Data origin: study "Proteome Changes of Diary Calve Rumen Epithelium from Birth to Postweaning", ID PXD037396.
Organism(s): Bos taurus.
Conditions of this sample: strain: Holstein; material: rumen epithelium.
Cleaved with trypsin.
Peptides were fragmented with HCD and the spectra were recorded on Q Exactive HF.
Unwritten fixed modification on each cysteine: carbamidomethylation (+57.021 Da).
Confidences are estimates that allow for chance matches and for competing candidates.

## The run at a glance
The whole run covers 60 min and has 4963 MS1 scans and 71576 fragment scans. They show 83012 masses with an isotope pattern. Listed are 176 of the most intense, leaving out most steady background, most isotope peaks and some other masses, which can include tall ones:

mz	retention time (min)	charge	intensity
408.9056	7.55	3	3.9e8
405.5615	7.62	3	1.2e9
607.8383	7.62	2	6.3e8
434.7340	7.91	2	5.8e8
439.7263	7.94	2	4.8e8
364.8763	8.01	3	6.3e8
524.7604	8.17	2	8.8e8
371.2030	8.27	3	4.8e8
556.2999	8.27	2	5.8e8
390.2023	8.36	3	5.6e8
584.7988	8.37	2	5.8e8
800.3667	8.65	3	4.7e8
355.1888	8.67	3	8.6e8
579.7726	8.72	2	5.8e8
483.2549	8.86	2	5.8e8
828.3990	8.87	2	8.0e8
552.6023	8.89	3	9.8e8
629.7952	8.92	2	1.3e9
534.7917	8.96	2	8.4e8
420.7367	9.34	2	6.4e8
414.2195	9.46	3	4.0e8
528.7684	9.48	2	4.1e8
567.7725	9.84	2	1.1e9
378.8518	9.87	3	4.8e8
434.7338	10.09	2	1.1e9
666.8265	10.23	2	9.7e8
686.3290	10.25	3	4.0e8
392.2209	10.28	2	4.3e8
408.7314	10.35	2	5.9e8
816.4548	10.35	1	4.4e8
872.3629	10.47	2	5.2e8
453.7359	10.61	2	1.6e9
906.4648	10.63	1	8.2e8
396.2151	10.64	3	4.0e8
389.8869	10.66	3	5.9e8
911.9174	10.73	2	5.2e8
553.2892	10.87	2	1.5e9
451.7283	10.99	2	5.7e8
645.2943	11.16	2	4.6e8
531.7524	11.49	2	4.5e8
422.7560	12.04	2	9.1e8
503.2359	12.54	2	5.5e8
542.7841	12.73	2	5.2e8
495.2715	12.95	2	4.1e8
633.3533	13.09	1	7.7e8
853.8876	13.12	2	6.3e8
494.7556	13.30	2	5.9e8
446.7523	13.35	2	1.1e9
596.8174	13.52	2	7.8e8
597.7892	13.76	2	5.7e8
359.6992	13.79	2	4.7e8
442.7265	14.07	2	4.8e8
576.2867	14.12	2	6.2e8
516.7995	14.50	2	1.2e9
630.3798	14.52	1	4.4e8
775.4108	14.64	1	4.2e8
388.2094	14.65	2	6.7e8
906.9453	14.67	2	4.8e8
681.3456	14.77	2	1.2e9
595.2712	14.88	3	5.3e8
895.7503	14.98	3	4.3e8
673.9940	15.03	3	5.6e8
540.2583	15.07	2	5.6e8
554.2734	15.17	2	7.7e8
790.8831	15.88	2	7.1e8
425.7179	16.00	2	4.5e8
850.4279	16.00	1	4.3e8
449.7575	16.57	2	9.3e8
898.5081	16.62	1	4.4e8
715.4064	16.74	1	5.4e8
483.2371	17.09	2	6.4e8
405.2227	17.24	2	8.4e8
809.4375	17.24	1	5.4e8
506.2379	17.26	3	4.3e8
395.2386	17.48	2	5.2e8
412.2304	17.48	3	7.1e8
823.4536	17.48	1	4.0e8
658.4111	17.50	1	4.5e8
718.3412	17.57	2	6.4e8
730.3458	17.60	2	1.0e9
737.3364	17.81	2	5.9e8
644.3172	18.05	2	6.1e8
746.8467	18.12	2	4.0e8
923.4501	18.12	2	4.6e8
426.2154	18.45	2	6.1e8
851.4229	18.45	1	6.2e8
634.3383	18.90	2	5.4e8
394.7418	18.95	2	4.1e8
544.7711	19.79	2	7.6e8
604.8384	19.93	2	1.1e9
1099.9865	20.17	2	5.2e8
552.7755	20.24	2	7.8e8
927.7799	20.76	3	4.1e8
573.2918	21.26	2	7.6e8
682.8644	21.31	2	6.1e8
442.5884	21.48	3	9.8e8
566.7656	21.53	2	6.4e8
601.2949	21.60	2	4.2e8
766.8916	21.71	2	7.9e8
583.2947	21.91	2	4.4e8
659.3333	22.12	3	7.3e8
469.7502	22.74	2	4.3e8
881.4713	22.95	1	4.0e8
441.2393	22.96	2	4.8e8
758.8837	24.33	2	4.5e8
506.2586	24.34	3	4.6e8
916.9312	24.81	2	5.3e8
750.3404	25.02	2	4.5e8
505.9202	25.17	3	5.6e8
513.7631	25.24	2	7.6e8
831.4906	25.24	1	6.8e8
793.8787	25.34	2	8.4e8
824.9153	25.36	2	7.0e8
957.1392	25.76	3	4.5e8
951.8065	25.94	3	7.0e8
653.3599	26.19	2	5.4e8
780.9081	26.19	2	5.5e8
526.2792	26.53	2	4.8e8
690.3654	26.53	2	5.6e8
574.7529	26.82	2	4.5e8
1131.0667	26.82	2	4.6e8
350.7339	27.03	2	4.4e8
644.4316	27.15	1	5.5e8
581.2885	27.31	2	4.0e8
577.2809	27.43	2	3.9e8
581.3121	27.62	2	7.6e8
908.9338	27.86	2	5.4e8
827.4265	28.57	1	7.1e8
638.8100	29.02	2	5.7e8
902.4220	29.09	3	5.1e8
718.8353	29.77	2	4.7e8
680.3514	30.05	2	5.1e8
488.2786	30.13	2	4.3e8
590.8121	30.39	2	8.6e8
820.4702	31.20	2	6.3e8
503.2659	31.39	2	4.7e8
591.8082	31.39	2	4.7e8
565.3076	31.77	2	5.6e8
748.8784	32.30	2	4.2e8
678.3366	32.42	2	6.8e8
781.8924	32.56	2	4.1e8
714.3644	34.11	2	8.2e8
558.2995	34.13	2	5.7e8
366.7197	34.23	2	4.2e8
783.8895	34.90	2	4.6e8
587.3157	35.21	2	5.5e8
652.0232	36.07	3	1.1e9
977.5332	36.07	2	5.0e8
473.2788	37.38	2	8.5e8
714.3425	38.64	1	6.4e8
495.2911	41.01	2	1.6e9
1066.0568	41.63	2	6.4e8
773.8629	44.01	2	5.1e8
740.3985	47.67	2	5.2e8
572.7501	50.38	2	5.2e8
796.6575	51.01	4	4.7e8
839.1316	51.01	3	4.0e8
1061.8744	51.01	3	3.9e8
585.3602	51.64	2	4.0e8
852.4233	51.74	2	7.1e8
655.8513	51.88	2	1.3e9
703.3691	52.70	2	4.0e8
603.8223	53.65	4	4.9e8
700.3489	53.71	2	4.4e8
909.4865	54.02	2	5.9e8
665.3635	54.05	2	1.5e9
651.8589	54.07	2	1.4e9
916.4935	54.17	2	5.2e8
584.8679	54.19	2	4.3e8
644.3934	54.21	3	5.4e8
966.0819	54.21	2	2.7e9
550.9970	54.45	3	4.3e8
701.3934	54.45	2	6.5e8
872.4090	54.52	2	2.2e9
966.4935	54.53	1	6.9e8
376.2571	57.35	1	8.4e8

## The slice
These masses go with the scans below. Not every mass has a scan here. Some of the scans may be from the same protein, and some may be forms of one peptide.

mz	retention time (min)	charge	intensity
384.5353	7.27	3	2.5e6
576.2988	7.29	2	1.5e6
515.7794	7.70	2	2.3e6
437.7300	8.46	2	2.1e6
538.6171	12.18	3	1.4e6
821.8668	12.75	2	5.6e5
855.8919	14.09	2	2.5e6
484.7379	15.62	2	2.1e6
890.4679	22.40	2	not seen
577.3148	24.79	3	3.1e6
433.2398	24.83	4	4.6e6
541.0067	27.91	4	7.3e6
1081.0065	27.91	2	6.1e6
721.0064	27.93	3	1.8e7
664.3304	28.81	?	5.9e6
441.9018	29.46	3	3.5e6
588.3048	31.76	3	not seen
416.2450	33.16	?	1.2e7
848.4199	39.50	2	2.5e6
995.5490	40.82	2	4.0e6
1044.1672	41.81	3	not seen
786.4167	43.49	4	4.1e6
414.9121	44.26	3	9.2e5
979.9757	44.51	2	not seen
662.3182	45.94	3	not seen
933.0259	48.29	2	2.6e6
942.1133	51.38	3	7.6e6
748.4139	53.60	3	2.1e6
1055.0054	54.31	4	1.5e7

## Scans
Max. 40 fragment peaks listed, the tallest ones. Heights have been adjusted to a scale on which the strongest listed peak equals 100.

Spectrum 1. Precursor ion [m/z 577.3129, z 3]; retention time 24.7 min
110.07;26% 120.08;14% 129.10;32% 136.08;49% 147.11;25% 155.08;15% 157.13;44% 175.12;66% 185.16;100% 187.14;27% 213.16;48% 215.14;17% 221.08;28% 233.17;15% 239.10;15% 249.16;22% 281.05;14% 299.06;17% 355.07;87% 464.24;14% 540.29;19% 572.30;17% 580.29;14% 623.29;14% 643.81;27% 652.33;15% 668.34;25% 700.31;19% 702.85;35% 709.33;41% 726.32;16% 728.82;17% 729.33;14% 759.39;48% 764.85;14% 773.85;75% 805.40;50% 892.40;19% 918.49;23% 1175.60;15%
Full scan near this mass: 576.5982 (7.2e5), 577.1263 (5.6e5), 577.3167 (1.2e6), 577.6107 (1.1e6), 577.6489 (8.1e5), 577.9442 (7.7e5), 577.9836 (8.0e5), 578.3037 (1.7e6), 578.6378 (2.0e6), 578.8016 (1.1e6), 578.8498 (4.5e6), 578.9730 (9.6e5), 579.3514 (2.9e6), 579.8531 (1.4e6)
Suggested sequence: LVLTQEQLHQLHDR
Confidence: 99%
Next best: none close
Source protein: Dynactin subunit 1 (DCTN1, A5PKJ3)
Identified fragments: 110.07 = imm(H), 175.12 = y1, 185.16 = a2, 187.14 = internal-LT-CO, 213.16 = b2, 215.14 = internal-LT, 540.29 = y4, 643.81 = y10-NH3^2, 652.33 = y10^2, 668.34 = y5, 702.85 = y11^2, 759.39 = y12^2, 805.40 = y6, 918.49 = y7

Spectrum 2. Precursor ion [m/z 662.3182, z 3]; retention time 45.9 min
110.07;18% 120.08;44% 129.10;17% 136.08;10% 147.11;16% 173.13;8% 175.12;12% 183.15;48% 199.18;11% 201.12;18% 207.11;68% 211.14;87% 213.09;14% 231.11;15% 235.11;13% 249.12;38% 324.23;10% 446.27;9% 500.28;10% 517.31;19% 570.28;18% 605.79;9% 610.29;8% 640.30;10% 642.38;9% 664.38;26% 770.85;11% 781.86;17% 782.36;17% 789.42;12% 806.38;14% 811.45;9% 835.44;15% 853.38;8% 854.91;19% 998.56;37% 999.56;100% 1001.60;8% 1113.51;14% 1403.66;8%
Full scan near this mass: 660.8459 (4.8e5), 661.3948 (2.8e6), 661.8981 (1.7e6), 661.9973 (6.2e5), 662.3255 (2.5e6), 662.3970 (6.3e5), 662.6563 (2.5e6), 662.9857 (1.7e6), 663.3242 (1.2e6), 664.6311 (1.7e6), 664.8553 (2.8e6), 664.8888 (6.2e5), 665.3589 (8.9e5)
Suggested sequence: SFPLHFDENSFFAGNKK
Confidence: 90%
Next best: none close
Source protein: ERO1-like protein alpha (ERO1A, A5PJN2)
Identified fragments: 110.07 = imm(H), 120.08 = imm(F), 129.10 = y1-H2O, 147.11 = y1, 207.11 = a2, 235.11 = b2, 446.27 = y4, 500.28 = y5-NH3, 517.31 = y5, 664.38 = y6, 770.85 = y13^2, 811.45 = y7, 1403.66 = y12

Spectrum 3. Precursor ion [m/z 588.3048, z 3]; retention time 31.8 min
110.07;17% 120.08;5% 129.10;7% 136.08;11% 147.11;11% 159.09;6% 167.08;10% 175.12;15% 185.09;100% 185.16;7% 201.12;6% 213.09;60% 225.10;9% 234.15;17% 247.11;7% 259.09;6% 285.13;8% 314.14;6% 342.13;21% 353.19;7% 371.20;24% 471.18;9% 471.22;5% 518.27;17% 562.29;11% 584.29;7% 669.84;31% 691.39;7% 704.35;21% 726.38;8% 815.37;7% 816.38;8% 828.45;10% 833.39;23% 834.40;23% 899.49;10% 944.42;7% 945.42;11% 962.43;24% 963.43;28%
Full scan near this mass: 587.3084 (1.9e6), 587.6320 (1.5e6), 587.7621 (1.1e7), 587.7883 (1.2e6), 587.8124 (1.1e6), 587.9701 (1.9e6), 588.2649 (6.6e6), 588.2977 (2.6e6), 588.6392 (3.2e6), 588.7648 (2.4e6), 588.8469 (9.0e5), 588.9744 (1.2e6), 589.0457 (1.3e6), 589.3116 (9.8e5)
Suggested sequence: [Gln->pyro-Glu]-QSLLSQSHAHQQFLR
Confidence: 99%
Next best: none close
Source protein: Spectrin beta chain (SPTBN1, A0A3Q1MXU7)
Identified fragments: 110.07 = imm(H), 120.08 = imm(F), 175.12 = y1, 562.29 = y9^2, 669.84 = y11^2, 691.39 = y5, 726.38 = y12^2, 828.45 = y6, 899.49 = y7

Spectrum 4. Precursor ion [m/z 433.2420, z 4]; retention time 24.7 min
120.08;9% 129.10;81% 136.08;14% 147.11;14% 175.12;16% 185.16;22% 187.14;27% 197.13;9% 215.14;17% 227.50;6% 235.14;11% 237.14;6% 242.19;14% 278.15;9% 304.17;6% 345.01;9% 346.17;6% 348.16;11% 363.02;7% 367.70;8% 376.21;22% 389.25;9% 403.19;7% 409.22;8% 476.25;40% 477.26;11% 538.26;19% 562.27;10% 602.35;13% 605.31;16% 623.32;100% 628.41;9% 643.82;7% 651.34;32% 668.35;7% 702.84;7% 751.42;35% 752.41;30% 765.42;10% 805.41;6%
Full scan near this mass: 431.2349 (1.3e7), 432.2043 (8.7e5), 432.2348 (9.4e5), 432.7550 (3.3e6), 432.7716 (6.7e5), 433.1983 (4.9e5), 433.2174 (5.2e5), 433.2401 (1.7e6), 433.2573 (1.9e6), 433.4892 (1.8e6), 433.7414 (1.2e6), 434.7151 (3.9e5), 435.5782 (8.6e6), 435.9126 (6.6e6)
Same neutral mass as scan 1, in a different charge state and at about the same time. The peaks in common include that scan's y1, y5, y6 and y11^2.
Suggested sequence: LVLTQEQLHQLHDR
Confidence: 90%
Next best: none close
Source protein: Dynactin subunit 1 (DCTN1, A5PKJ3)
Identified fragments: 175.12 = y1, 185.16 = a2, 643.82 = y10-NH3^2, 668.35 = y5, 702.84 = y11^2, 805.41 = y6

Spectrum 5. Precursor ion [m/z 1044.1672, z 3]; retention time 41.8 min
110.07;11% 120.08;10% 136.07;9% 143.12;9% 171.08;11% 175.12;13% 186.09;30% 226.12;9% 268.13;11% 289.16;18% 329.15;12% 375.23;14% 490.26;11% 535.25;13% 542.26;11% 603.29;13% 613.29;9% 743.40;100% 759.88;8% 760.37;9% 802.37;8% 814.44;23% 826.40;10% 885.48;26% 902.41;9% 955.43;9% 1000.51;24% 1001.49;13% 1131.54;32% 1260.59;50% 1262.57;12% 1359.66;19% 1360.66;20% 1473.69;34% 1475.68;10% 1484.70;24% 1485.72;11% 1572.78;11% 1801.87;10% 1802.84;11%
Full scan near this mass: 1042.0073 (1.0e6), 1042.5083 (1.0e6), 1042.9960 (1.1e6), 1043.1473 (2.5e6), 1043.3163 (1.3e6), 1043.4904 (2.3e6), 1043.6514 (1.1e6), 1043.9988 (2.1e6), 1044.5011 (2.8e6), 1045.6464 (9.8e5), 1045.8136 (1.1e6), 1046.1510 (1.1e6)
Suggested sequence: YYQHLYSIHLAEQPEDSTMQLADHIK
Confidence: 60%
Next best: something unlisted, 40%
Source protein: Dynactin subunit 1 (DCTN1, A5PKJ3), if the peptide is right
Identified fragments: 110.07 = imm(H), 136.07 = imm(Y), 603.29 = b9^2, 759.88 = b12^2, 760.37 = b12^2+i, 955.43 = b7, 1475.68 = y25-NH3^2, 1484.70 = y13

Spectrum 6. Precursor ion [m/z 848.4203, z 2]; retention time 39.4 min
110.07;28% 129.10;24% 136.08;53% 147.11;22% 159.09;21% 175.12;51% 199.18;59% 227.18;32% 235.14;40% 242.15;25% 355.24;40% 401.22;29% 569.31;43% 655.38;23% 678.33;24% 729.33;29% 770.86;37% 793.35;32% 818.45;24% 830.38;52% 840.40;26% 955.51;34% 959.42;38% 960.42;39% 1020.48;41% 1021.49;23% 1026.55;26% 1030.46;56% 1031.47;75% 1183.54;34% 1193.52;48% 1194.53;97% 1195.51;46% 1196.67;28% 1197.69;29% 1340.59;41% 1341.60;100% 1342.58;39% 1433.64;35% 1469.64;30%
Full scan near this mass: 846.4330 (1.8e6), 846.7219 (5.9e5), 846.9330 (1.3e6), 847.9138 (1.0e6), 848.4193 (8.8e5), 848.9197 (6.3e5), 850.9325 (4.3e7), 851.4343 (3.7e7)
Suggested sequence: unassigned
Part of the spectrum fits: LLQFYAETCPAPER, charge 2, m/z 847.91; its peaks: 175.12 = y1, 227.18 = b2, 355.24 = b3, 401.22 = y3, 569.31 = y5, 729.33 = y6, 830.38 = y7, 959.42 = y8, 1030.46 = y9, 1193.52 = y10, 1340.59 = y11

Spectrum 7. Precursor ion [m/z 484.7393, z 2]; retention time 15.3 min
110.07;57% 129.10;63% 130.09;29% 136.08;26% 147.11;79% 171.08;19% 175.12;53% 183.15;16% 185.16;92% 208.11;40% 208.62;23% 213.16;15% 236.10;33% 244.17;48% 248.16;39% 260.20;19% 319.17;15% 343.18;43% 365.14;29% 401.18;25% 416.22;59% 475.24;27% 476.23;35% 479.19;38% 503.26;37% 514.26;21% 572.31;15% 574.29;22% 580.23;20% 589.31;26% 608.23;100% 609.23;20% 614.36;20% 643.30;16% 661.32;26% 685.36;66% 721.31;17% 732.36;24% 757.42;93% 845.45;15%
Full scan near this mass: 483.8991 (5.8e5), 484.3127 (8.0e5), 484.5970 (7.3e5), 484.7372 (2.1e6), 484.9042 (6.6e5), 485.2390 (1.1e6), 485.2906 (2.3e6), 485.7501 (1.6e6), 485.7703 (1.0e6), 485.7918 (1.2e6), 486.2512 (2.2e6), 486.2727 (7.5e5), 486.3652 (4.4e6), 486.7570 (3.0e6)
Suggested sequence: unidentified

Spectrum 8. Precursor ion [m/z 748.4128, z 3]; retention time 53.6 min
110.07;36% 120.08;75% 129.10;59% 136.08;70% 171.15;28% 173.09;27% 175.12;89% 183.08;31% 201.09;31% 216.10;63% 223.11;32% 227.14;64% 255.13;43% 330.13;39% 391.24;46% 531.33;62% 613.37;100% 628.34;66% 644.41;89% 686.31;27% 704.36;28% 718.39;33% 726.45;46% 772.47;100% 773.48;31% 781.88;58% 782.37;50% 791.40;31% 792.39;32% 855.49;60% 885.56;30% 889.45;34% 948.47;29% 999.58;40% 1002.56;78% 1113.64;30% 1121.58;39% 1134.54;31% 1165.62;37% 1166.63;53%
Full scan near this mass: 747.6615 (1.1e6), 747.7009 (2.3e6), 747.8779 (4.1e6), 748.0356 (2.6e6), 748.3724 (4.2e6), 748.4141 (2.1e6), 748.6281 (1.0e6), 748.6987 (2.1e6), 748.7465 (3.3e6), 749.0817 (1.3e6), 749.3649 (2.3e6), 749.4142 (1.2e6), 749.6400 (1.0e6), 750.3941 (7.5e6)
Suggested sequence: VVKPLDFEAMNNLQLSLGVR
Confidence: 90%
Next best: none close
Source protein: Desmoglein-1 (DSG1, Q03763)
Identified fragments: 120.08 = imm(F), 171.15 = a2, 175.12 = y1, 391.24 = b7-H2O^2, 531.33 = y5, 644.41 = y6, 772.47 = y7, 791.40 = b14-H2O^2, 885.56 = y8, 1113.64 = y10
Likely co-fragmented peptide: EAEYFELPELVR, charge 2, m/z 747.87; its peaks: 201.09 = b2, 330.13 = b3, 613.37 = y5, 726.45 = y6, 855.49 = y7, 1002.56 = y8, 1165.62 = y9

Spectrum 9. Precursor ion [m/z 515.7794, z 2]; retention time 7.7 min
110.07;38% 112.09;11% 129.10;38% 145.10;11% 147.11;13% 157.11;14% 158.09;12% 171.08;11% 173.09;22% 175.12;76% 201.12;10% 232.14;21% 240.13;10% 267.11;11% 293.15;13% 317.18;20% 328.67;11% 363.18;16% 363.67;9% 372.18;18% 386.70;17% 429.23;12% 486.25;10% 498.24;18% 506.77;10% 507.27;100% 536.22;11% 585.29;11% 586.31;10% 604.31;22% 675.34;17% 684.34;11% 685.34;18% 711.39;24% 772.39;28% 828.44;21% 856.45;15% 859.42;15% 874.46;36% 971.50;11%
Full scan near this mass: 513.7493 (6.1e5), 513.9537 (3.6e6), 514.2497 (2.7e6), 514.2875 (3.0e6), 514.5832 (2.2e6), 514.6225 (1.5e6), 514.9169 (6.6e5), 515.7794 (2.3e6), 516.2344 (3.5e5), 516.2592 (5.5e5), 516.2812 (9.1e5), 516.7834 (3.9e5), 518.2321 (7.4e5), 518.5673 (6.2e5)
Suggested sequence: RYGAHASLR
Confidence: 99%
Next best: none close
Source protein: Olfactomedin-like protein 3 (OLFML3, Q0VCP3)
Identified fragments: 110.07 = imm(H), 112.09 = imm(R-NH3), 157.11 = y1-H2O, 158.09 = y1-NH3, 175.12 = y1, 201.12 = internal-SL, 293.15 = b5^2, 328.67 = b6^2, 363.18 = b7-H2O^2, 363.67 = b7-NH3^2, 372.18 = b7^2, 506.77 = p-H2O^2, 507.27 = p-NH3^2, 585.29 = b5, 711.39 = y7, 828.44 = a8, 856.45 = b8, 874.46 = y8

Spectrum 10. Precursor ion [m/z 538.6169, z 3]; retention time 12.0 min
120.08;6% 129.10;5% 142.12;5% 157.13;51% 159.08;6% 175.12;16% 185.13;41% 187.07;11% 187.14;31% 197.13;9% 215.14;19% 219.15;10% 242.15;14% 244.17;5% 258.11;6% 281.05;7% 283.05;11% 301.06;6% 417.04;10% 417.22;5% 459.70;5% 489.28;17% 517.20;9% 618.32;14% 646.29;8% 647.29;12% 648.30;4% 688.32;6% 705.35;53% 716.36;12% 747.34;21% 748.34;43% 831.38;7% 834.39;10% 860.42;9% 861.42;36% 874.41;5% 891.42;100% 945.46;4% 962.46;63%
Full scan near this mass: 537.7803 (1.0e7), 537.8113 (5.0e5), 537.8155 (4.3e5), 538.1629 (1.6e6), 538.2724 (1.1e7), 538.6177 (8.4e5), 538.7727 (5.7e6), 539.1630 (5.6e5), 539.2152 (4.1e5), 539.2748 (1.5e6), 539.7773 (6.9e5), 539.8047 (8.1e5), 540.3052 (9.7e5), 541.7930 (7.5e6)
Suggested sequence: KKEEPSQDDIISPK
Confidence: 60%
Next best: something unlisted, 40%
Source protein: Nucleolar RNA helicase 2 (DDX21, A4FV23), if the peptide is right
Identified fragments: 129.10 = b2^2, 244.17 = y2
Likely co-fragmented peptide: LAGESESNLR, charge 2, m/z 538.27; its peaks: 175.12 = y1, 185.13 = b2, 242.15 = b3, 489.28 = y4, 618.32 = y5, 705.35 = y6, 834.39 = y7, 891.42 = y8, 962.46 = y9

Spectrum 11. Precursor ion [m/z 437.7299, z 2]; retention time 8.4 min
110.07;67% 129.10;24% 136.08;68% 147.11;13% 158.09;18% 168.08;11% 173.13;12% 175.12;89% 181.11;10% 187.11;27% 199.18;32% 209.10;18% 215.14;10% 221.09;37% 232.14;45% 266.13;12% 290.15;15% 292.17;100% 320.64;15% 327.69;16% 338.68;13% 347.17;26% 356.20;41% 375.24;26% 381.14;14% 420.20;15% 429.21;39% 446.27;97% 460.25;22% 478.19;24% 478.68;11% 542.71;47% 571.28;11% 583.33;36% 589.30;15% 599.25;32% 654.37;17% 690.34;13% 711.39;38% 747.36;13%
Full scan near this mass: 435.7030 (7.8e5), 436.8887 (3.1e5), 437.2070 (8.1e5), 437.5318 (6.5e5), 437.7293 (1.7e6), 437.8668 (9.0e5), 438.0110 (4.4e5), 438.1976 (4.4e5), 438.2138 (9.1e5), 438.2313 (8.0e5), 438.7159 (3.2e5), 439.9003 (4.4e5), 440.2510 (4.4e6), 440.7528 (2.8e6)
Suggested sequence: YGAHASLR
Confidence: 99%
Next best: none close
Source protein: Olfactomedin-like protein 3 (OLFML3, Q0VCP3)
Identified fragments: 110.07 = imm(H), 136.08 = imm(Y), 158.09 = y1-NH3, 175.12 = y1, 181.11 = internal-AH-CO, 209.10 = internal-AH, 221.09 = b2, 266.13 = internal-GAH, 292.17 = y5^2, 327.69 = y6^2, 356.20 = y7^2, 375.24 = y3, 446.27 = y4, 583.33 = y5, 654.37 = y6, 711.39 = y7

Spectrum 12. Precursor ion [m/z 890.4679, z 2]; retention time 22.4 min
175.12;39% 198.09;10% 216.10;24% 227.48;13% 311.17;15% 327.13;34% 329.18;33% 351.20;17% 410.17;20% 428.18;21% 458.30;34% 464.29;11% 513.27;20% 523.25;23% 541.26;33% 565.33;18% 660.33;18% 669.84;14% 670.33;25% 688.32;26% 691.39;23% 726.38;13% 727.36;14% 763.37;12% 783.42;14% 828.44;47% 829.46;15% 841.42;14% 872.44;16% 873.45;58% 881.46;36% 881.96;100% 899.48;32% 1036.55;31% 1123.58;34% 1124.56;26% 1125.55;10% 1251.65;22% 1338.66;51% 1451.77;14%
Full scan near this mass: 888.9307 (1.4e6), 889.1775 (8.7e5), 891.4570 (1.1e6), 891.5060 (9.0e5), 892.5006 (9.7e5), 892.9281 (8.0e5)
Relative to scan 3, this peptide measures about 17.03 Da heavier. The peaks in common include that scan's y1, y5, y6, y7, y11^2 and y12^2.
Suggested sequence: QSLLSQSHAHQQFLR
Confidence: 99%
Next best: none close
Source protein: Spectrin beta chain (SPTBN1, A0A3Q1MXU7)
Identified fragments: 175.12 = y1, 198.09 = b2-H2O, 216.10 = b2, 311.17 = b3-H2O, 329.18 = b3, 669.84 = y11^2, 691.39 = y5, 726.38 = y12^2, 727.36 = b7-NH3, 828.44 = y6, 881.46 = b8, 881.96 = p-NH3^2, 899.48 = y7, 1036.55 = y8, 1123.58 = y9, 1251.65 = y10, 1338.66 = y11, 1451.77 = y12

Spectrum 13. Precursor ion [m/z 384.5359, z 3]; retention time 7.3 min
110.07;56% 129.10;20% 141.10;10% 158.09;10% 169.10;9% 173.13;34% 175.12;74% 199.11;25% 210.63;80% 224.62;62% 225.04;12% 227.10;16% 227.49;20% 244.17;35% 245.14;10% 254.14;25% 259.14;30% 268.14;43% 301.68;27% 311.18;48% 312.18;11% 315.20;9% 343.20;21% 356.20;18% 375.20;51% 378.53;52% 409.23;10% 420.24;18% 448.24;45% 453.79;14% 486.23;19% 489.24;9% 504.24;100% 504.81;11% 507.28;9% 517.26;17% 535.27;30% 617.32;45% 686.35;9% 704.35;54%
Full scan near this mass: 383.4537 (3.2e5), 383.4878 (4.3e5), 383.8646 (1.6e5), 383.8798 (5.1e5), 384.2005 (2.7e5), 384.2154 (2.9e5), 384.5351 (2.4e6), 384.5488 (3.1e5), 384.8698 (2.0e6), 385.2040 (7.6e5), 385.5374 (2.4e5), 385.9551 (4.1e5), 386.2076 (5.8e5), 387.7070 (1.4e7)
Suggested sequence: RPGHSLEAER
Confidence: 99%
Next best: none close
Source protein: Huntingtin-interacting protein 1-related protein (HIP1R, A0AAA9TRR7)
Identified fragments: 110.07 = imm(H), 158.09 = y1-NH3, 175.12 = y1, 224.62 = b4^2, 259.14 = b5-H2O^2, 268.14 = b5^2, 311.18 = b3, 375.20 = y3, 378.53 = p-H2O^3, 420.24 = a4, 448.24 = b4, 486.23 = y4-H2O, 489.24 = b9^2, 504.24 = y4, 507.28 = a5, 517.26 = b5-H2O, 535.27 = b5, 617.32 = y5, 686.35 = y6-H2O, 704.35 = y6

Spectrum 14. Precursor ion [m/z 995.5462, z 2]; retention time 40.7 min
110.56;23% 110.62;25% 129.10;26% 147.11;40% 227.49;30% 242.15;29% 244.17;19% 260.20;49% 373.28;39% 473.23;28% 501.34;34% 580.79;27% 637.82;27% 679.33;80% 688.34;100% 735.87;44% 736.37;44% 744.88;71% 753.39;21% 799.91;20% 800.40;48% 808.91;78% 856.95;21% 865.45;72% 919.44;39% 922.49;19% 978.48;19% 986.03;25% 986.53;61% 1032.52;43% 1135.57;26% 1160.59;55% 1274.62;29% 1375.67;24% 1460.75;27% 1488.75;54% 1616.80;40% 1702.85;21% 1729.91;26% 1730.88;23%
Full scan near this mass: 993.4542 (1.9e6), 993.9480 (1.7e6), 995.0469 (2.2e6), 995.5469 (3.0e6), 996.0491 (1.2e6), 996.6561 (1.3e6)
Suggested sequence: RPPGGPGGGGELQNTLQLIK selected as M+1
Confidence: 90%
Next best: none close
Source protein: Olfactomedin-like protein 3 (OLFML3, Q0VCP3)
Identified fragments: 129.10 = y1-H2O, 147.11 = y1, 242.15 = internal-LQ, 260.20 = y2, 373.28 = y3, 501.34 = y4, 580.79 = b13^2, 637.82 = b14^2, 679.33 = b15-H2O^2, 688.34 = b15^2, 735.87 = b16-H2O^2, 736.37 = b16-NH3^2, 744.88 = b16^2, 799.91 = b17-H2O^2, 800.40 = b17-NH3^2, 808.91 = b17^2, 865.45 = b18^2, 919.44 = b11, 986.03 = p-H2O^2, 986.53 = p-NH3^2, 1032.52 = b12, 1160.59 = b13, 1274.62 = b14, 1375.67 = b15, 1460.75 = a16, 1488.75 = b16, 1616.80 = b17, 1729.91 = b18

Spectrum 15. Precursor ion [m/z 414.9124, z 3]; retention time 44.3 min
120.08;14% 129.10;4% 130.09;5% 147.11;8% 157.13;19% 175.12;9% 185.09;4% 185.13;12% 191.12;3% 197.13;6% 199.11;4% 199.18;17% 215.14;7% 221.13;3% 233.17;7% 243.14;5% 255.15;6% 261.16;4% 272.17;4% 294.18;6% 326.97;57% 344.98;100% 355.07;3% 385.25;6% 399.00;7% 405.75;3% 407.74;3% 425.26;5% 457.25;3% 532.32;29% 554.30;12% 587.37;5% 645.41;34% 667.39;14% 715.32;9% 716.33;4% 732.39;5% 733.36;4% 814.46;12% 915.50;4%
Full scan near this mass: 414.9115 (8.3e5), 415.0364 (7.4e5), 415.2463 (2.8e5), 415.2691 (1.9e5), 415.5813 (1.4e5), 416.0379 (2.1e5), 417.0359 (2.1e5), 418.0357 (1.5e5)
Suggested sequence: LITTFLELHR
Confidence: 98%
Next best: none close
Source protein: Cytochrome b-245 chaperone 1 (CYBC1, Q3SZM3)
Identified fragments: 120.08 = imm(F), 175.12 = y1, 199.18 = a2, 407.74 = y6^2, 425.26 = y3, 554.30 = y4, 667.39 = y5, 814.46 = y6, 915.50 = y7

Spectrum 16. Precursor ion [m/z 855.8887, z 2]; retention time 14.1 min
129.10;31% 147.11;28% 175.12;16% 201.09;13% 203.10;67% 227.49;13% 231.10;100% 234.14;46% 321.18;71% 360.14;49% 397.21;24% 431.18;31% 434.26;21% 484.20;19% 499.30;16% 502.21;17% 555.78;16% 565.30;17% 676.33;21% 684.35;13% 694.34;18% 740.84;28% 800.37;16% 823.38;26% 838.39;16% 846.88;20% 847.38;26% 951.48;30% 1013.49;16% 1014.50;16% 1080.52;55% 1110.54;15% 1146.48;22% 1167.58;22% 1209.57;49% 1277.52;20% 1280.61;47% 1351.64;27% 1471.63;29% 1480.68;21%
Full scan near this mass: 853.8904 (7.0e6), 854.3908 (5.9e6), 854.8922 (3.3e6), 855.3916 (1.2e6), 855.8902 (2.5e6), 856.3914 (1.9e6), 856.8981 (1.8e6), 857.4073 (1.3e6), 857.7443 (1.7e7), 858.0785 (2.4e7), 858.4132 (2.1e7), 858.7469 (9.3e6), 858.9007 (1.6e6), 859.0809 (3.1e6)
Suggested sequence: TEEAAEEKEEMISSK
Confidence: 99%
Next best: none close
Source protein: Nucleolar RNA helicase 2 (DDX21, A4FV23)
Identified fragments: 129.10 = y1-H2O, 147.11 = y1, 201.09 = internal-EA, 203.10 = a2, 231.10 = b2, 234.14 = y2, 321.18 = y3, 360.14 = b3, 431.18 = b4, 434.26 = y4, 484.20 = b5-H2O, 502.21 = b5, 565.30 = y5, 676.33 = y12^2, 694.34 = y6, 740.84 = y13^2, 823.38 = y7, 846.88 = p-H2O^2, 847.38 = p-NH3^2, 951.48 = y8, 1080.52 = y9, 1146.48 = b10, 1209.57 = y10, 1277.52 = b11, 1280.61 = y11, 1351.64 = y12, 1480.68 = y13

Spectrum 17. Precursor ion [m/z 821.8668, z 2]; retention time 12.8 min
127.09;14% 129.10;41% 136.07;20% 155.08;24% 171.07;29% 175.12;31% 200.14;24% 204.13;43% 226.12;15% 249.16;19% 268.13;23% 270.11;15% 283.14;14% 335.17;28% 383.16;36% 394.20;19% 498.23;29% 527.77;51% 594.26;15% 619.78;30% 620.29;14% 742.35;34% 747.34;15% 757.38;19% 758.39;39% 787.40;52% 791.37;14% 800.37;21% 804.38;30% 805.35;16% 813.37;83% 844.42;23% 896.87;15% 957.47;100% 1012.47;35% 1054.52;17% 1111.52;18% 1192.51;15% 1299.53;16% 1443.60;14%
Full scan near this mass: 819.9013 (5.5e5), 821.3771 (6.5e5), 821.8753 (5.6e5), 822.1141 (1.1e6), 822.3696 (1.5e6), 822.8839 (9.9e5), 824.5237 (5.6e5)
Suggested sequence: AKEEQQ[Deamidated]DDTVYMGK
Confidence: 35%
Next best: AKEEQ[Deamidated]QDDTVYMGK, 35%; something unlisted, 30%
Source protein: Dynactin subunit 1 (DCTN1, A5PKJ3), if the peptide is right
Identified fragments under the best match: 129.10 = y1-H2O, 136.07 = imm(Y), 200.14 = b2, 204.13 = y2, 335.17 = y3, 498.23 = y4, 813.37 = y7, 1443.60 = y12

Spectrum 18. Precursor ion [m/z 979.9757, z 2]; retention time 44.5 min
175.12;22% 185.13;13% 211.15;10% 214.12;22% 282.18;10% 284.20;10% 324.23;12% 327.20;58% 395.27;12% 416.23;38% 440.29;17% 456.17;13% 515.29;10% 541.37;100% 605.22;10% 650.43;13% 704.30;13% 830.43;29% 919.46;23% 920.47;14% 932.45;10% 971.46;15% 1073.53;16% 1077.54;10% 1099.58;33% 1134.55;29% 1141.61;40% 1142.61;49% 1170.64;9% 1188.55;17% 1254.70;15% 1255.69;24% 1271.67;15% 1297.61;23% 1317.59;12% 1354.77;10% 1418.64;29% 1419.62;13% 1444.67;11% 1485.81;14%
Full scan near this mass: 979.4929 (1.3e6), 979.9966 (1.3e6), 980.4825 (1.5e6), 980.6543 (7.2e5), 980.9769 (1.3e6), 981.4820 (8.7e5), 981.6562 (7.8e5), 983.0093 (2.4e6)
Suggested sequence: LAVACFYGGTPYGGQIER
Confidence: 90%
Next best: none close
Source protein: Nucleolar RNA helicase 2 (DDX21, A4FV23)
Identified fragments: 175.12 = y1, 185.13 = b2, 284.20 = b3, 919.46 = y8, 971.46 = p-NH3^2, 1077.54 = y10, 1134.55 = y11, 1297.61 = y12, 1444.67 = y13
Likely co-fragmented peptide: VSLEITEDGGDSIEVPGSR, charge 2, m/z 980.49; its peaks: 416.23 = y4, 515.29 = y5, 1073.53 = y11, 1188.55 = y12, 1317.59 = y13, 1418.64 = y14

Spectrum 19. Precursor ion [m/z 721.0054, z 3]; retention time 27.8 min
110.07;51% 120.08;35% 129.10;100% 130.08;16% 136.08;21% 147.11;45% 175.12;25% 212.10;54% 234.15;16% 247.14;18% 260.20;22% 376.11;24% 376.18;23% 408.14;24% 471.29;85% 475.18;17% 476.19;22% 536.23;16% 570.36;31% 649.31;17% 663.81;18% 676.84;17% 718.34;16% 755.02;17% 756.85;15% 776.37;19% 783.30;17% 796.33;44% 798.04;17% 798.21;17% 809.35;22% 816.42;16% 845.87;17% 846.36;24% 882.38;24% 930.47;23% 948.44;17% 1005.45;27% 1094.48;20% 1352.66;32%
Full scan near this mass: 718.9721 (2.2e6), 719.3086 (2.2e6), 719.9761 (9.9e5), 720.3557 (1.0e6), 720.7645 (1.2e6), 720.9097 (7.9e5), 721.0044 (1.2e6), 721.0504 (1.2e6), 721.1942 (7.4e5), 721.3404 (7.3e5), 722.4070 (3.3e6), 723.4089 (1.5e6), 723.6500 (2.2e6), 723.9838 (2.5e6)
Suggested sequence: KYEDICPSTHNMDVPNIK
Confidence: 99%
Next best: none close
Source protein: Eukaryotic translation initiation factor 5A-1 (EIF5A, Q6EWQ7)
Identified fragments: 110.07 = imm(H), 129.10 = y1-H2O, 130.08 = y1-NH3, 136.08 = imm(Y), 147.11 = y1, 212.10 = internal-PN, 260.20 = y2, 408.14 = internal-YED, 471.29 = y4, 536.23 = b4, 570.36 = y5, 676.84 = y12^2, 756.85 = y13^2, 796.33 = b13^2, 809.35 = b6, 816.42 = y7, 930.47 = y8, 1094.48 = b9, 1352.66 = y12

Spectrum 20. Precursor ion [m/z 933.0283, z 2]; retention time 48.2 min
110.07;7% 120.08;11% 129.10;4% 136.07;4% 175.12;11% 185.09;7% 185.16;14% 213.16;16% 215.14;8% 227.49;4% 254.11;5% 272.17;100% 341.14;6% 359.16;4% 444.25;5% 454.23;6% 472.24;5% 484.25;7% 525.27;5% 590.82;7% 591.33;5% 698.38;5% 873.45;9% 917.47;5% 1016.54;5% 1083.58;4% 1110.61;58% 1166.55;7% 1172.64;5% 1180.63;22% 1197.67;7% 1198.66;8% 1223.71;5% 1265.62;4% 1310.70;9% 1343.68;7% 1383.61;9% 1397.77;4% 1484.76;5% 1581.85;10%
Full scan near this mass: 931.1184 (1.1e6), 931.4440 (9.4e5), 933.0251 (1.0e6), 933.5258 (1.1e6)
Suggested sequence: VIAPSSSLPTTLTIPDPR
Confidence: 99%
Next best: none close
Source protein: Desmoglein-1 (DSG1, Q03763)
Identified fragments: 175.12 = y1, 185.09 = internal-PS, 185.16 = a2, 213.16 = b2, 215.14 = internal-TL, 272.17 = y2, 359.16 = internal-PSSS, 472.24 = internal-PSSSL, 484.25 = y4, 698.38 = y6, 1110.61 = y10, 1223.71 = y11, 1397.77 = y13, 1581.85 = y15

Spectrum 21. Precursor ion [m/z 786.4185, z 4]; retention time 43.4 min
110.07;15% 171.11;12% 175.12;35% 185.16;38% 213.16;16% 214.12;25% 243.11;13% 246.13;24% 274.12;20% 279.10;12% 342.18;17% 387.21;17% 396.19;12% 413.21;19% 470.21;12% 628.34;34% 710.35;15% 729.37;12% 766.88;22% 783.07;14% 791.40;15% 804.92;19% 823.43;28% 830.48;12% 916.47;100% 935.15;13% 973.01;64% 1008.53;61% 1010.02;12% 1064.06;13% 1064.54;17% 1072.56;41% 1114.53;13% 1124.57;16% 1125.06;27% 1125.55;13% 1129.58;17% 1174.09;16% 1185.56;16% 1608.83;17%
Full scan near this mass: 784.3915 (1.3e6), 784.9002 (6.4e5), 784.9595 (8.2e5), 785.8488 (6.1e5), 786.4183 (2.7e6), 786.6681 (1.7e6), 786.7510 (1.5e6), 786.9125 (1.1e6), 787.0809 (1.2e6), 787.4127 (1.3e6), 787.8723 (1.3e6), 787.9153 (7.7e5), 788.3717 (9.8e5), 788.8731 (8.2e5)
Suggested sequence: VIQPTSGIVGNLSMHPELSNTHNVIVTER
Confidence: 60%
Next best: something unlisted, 40%
Source protein: Desmoglein-1 (DSG1, Q03763), if the peptide is right
Identified fragments: 110.07 = imm(H), 175.12 = y1, 185.16 = a2, 213.16 = b2, 783.07 = y21^3, 804.92 = y14^2, 830.48 = y7, 1124.57 = y20^2, 1125.06 = y20^2+i, 1174.09 = y21^2, 1608.83 = y14

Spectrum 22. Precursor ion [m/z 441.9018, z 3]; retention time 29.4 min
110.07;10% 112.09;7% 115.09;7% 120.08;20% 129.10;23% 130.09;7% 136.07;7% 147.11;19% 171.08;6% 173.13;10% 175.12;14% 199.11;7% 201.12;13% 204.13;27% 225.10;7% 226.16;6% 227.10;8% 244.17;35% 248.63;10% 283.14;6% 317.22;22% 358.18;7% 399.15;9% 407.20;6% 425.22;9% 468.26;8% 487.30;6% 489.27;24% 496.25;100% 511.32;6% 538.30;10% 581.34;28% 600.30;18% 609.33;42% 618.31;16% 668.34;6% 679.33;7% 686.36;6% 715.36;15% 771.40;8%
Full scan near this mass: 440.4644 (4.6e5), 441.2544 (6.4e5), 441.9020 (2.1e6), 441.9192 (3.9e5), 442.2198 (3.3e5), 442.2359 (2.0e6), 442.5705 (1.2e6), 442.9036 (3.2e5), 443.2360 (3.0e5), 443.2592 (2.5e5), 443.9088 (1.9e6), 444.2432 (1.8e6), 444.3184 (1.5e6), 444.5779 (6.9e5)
Suggested sequence: ED[Dehydrated]LRLPEGDLGK
Confidence: 45%
Next best: E[Dehydrated]DLRLPEGDLGK, 40%; something unlisted, 15%
Source protein: Eukaryotic translation initiation factor 5A-1 (EIF5A, Q6EWQ7)
Identified fragments under the best match: 112.09 = imm(R-NH3), 129.10 = y1-H2O, 130.09 = y1-NH3, 147.11 = y1, 199.11 = internal-PE-CO, 204.13 = y2, 227.10 = internal-PE, 248.63 = b4^2, 317.22 = y3, 358.18 = y7^2, 399.15 = internal-PEGD, 468.26 = a4, 489.27 = y5, 496.25 = b4, 581.34 = a5, 600.30 = y6-H2O, 609.33 = b5, 618.31 = y6, 715.36 = y7

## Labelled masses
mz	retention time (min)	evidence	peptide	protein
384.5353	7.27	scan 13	RPGHSLEAER	HIP1R
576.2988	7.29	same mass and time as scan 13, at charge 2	RPGHSLEAER	HIP1R
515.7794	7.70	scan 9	RYGAHASLR	OLFML3
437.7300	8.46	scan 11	YGAHASLR	OLFML3
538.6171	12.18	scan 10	KKEEPSQDDIISPK (uncertain)	DDX21, if the peptide is right
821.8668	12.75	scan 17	AKEEQQ[Deamidated]DDTVYMGK (only a guess)	DCTN1, if the peptide is right
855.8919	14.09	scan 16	TEEAAEEKEEMISSK	DDX21
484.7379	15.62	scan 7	no label	-
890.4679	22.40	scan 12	QSLLSQSHAHQQFLR	SPTBN1
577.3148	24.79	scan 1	LVLTQEQLHQLHDR	DCTN1
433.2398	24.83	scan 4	LVLTQEQLHQLHDR	DCTN1
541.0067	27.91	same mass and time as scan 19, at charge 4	KYEDICPSTHNMDVPNIK	EIF5A
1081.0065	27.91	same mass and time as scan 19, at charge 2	KYEDICPSTHNMDVPNIK	EIF5A
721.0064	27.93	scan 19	KYEDICPSTHNMDVPNIK	EIF5A
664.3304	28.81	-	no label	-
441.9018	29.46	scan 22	ED[Dehydrated]LRLPEGDLGK (site uncertain)	EIF5A
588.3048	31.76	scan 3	[Gln->pyro-Glu]-QSLLSQSHAHQQFLR	SPTBN1
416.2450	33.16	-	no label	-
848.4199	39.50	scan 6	no label	-
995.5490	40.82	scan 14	RPPGGPGGGGELQNTLQLIK selected as M+1	OLFML3
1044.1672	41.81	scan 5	YYQHLYSIHLAEQPEDSTMQLADHIK (uncertain)	DCTN1, if the peptide is right
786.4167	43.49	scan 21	VIQPTSGIVGNLSMHPELSNTHNVIVTER (uncertain)	DSG1, if the peptide is right
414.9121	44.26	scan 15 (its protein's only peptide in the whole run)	LITTFLELHR	CYBC1 (rests on one peptide)
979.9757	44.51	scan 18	LAVACFYGGTPYGGQIER	DDX21
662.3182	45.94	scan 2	SFPLHFDENSFFAGNKK	ERO1A
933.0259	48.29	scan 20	VIAPSSSLPTTLTIPDPR	DSG1
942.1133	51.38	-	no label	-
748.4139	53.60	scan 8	VVKPLDFEAMNNLQLSLGVR	DSG1
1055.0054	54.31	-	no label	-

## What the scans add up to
- Scans 8 and 20: 2 peptides of Desmoglein-1 (DSG1, Q03763). These scans cover residues 333-352 and 904-921 of its 1043 residues. Scan 21 may belong here too.
- Scans 9, 11 and 14: 3 peptides of Olfactomedin-like protein 3 (OLFML3, Q0VCP3). These scans cover residues 224-243 and 368-376 of its 406 residues.
- Scans 16 and 18: 2 peptides of Nucleolar RNA helicase 2 (DDX21, A4FV23). These scans cover residues 41-55 and 288-305 of its 784 residues. Scan 10 may belong here too.
- Scans 19 and 22: 2 peptides of Eukaryotic translation initiation factor 5A-1 (EIF5A, Q6EWQ7). These scans cover residues 68-85 and 110-121 of its 154 residues.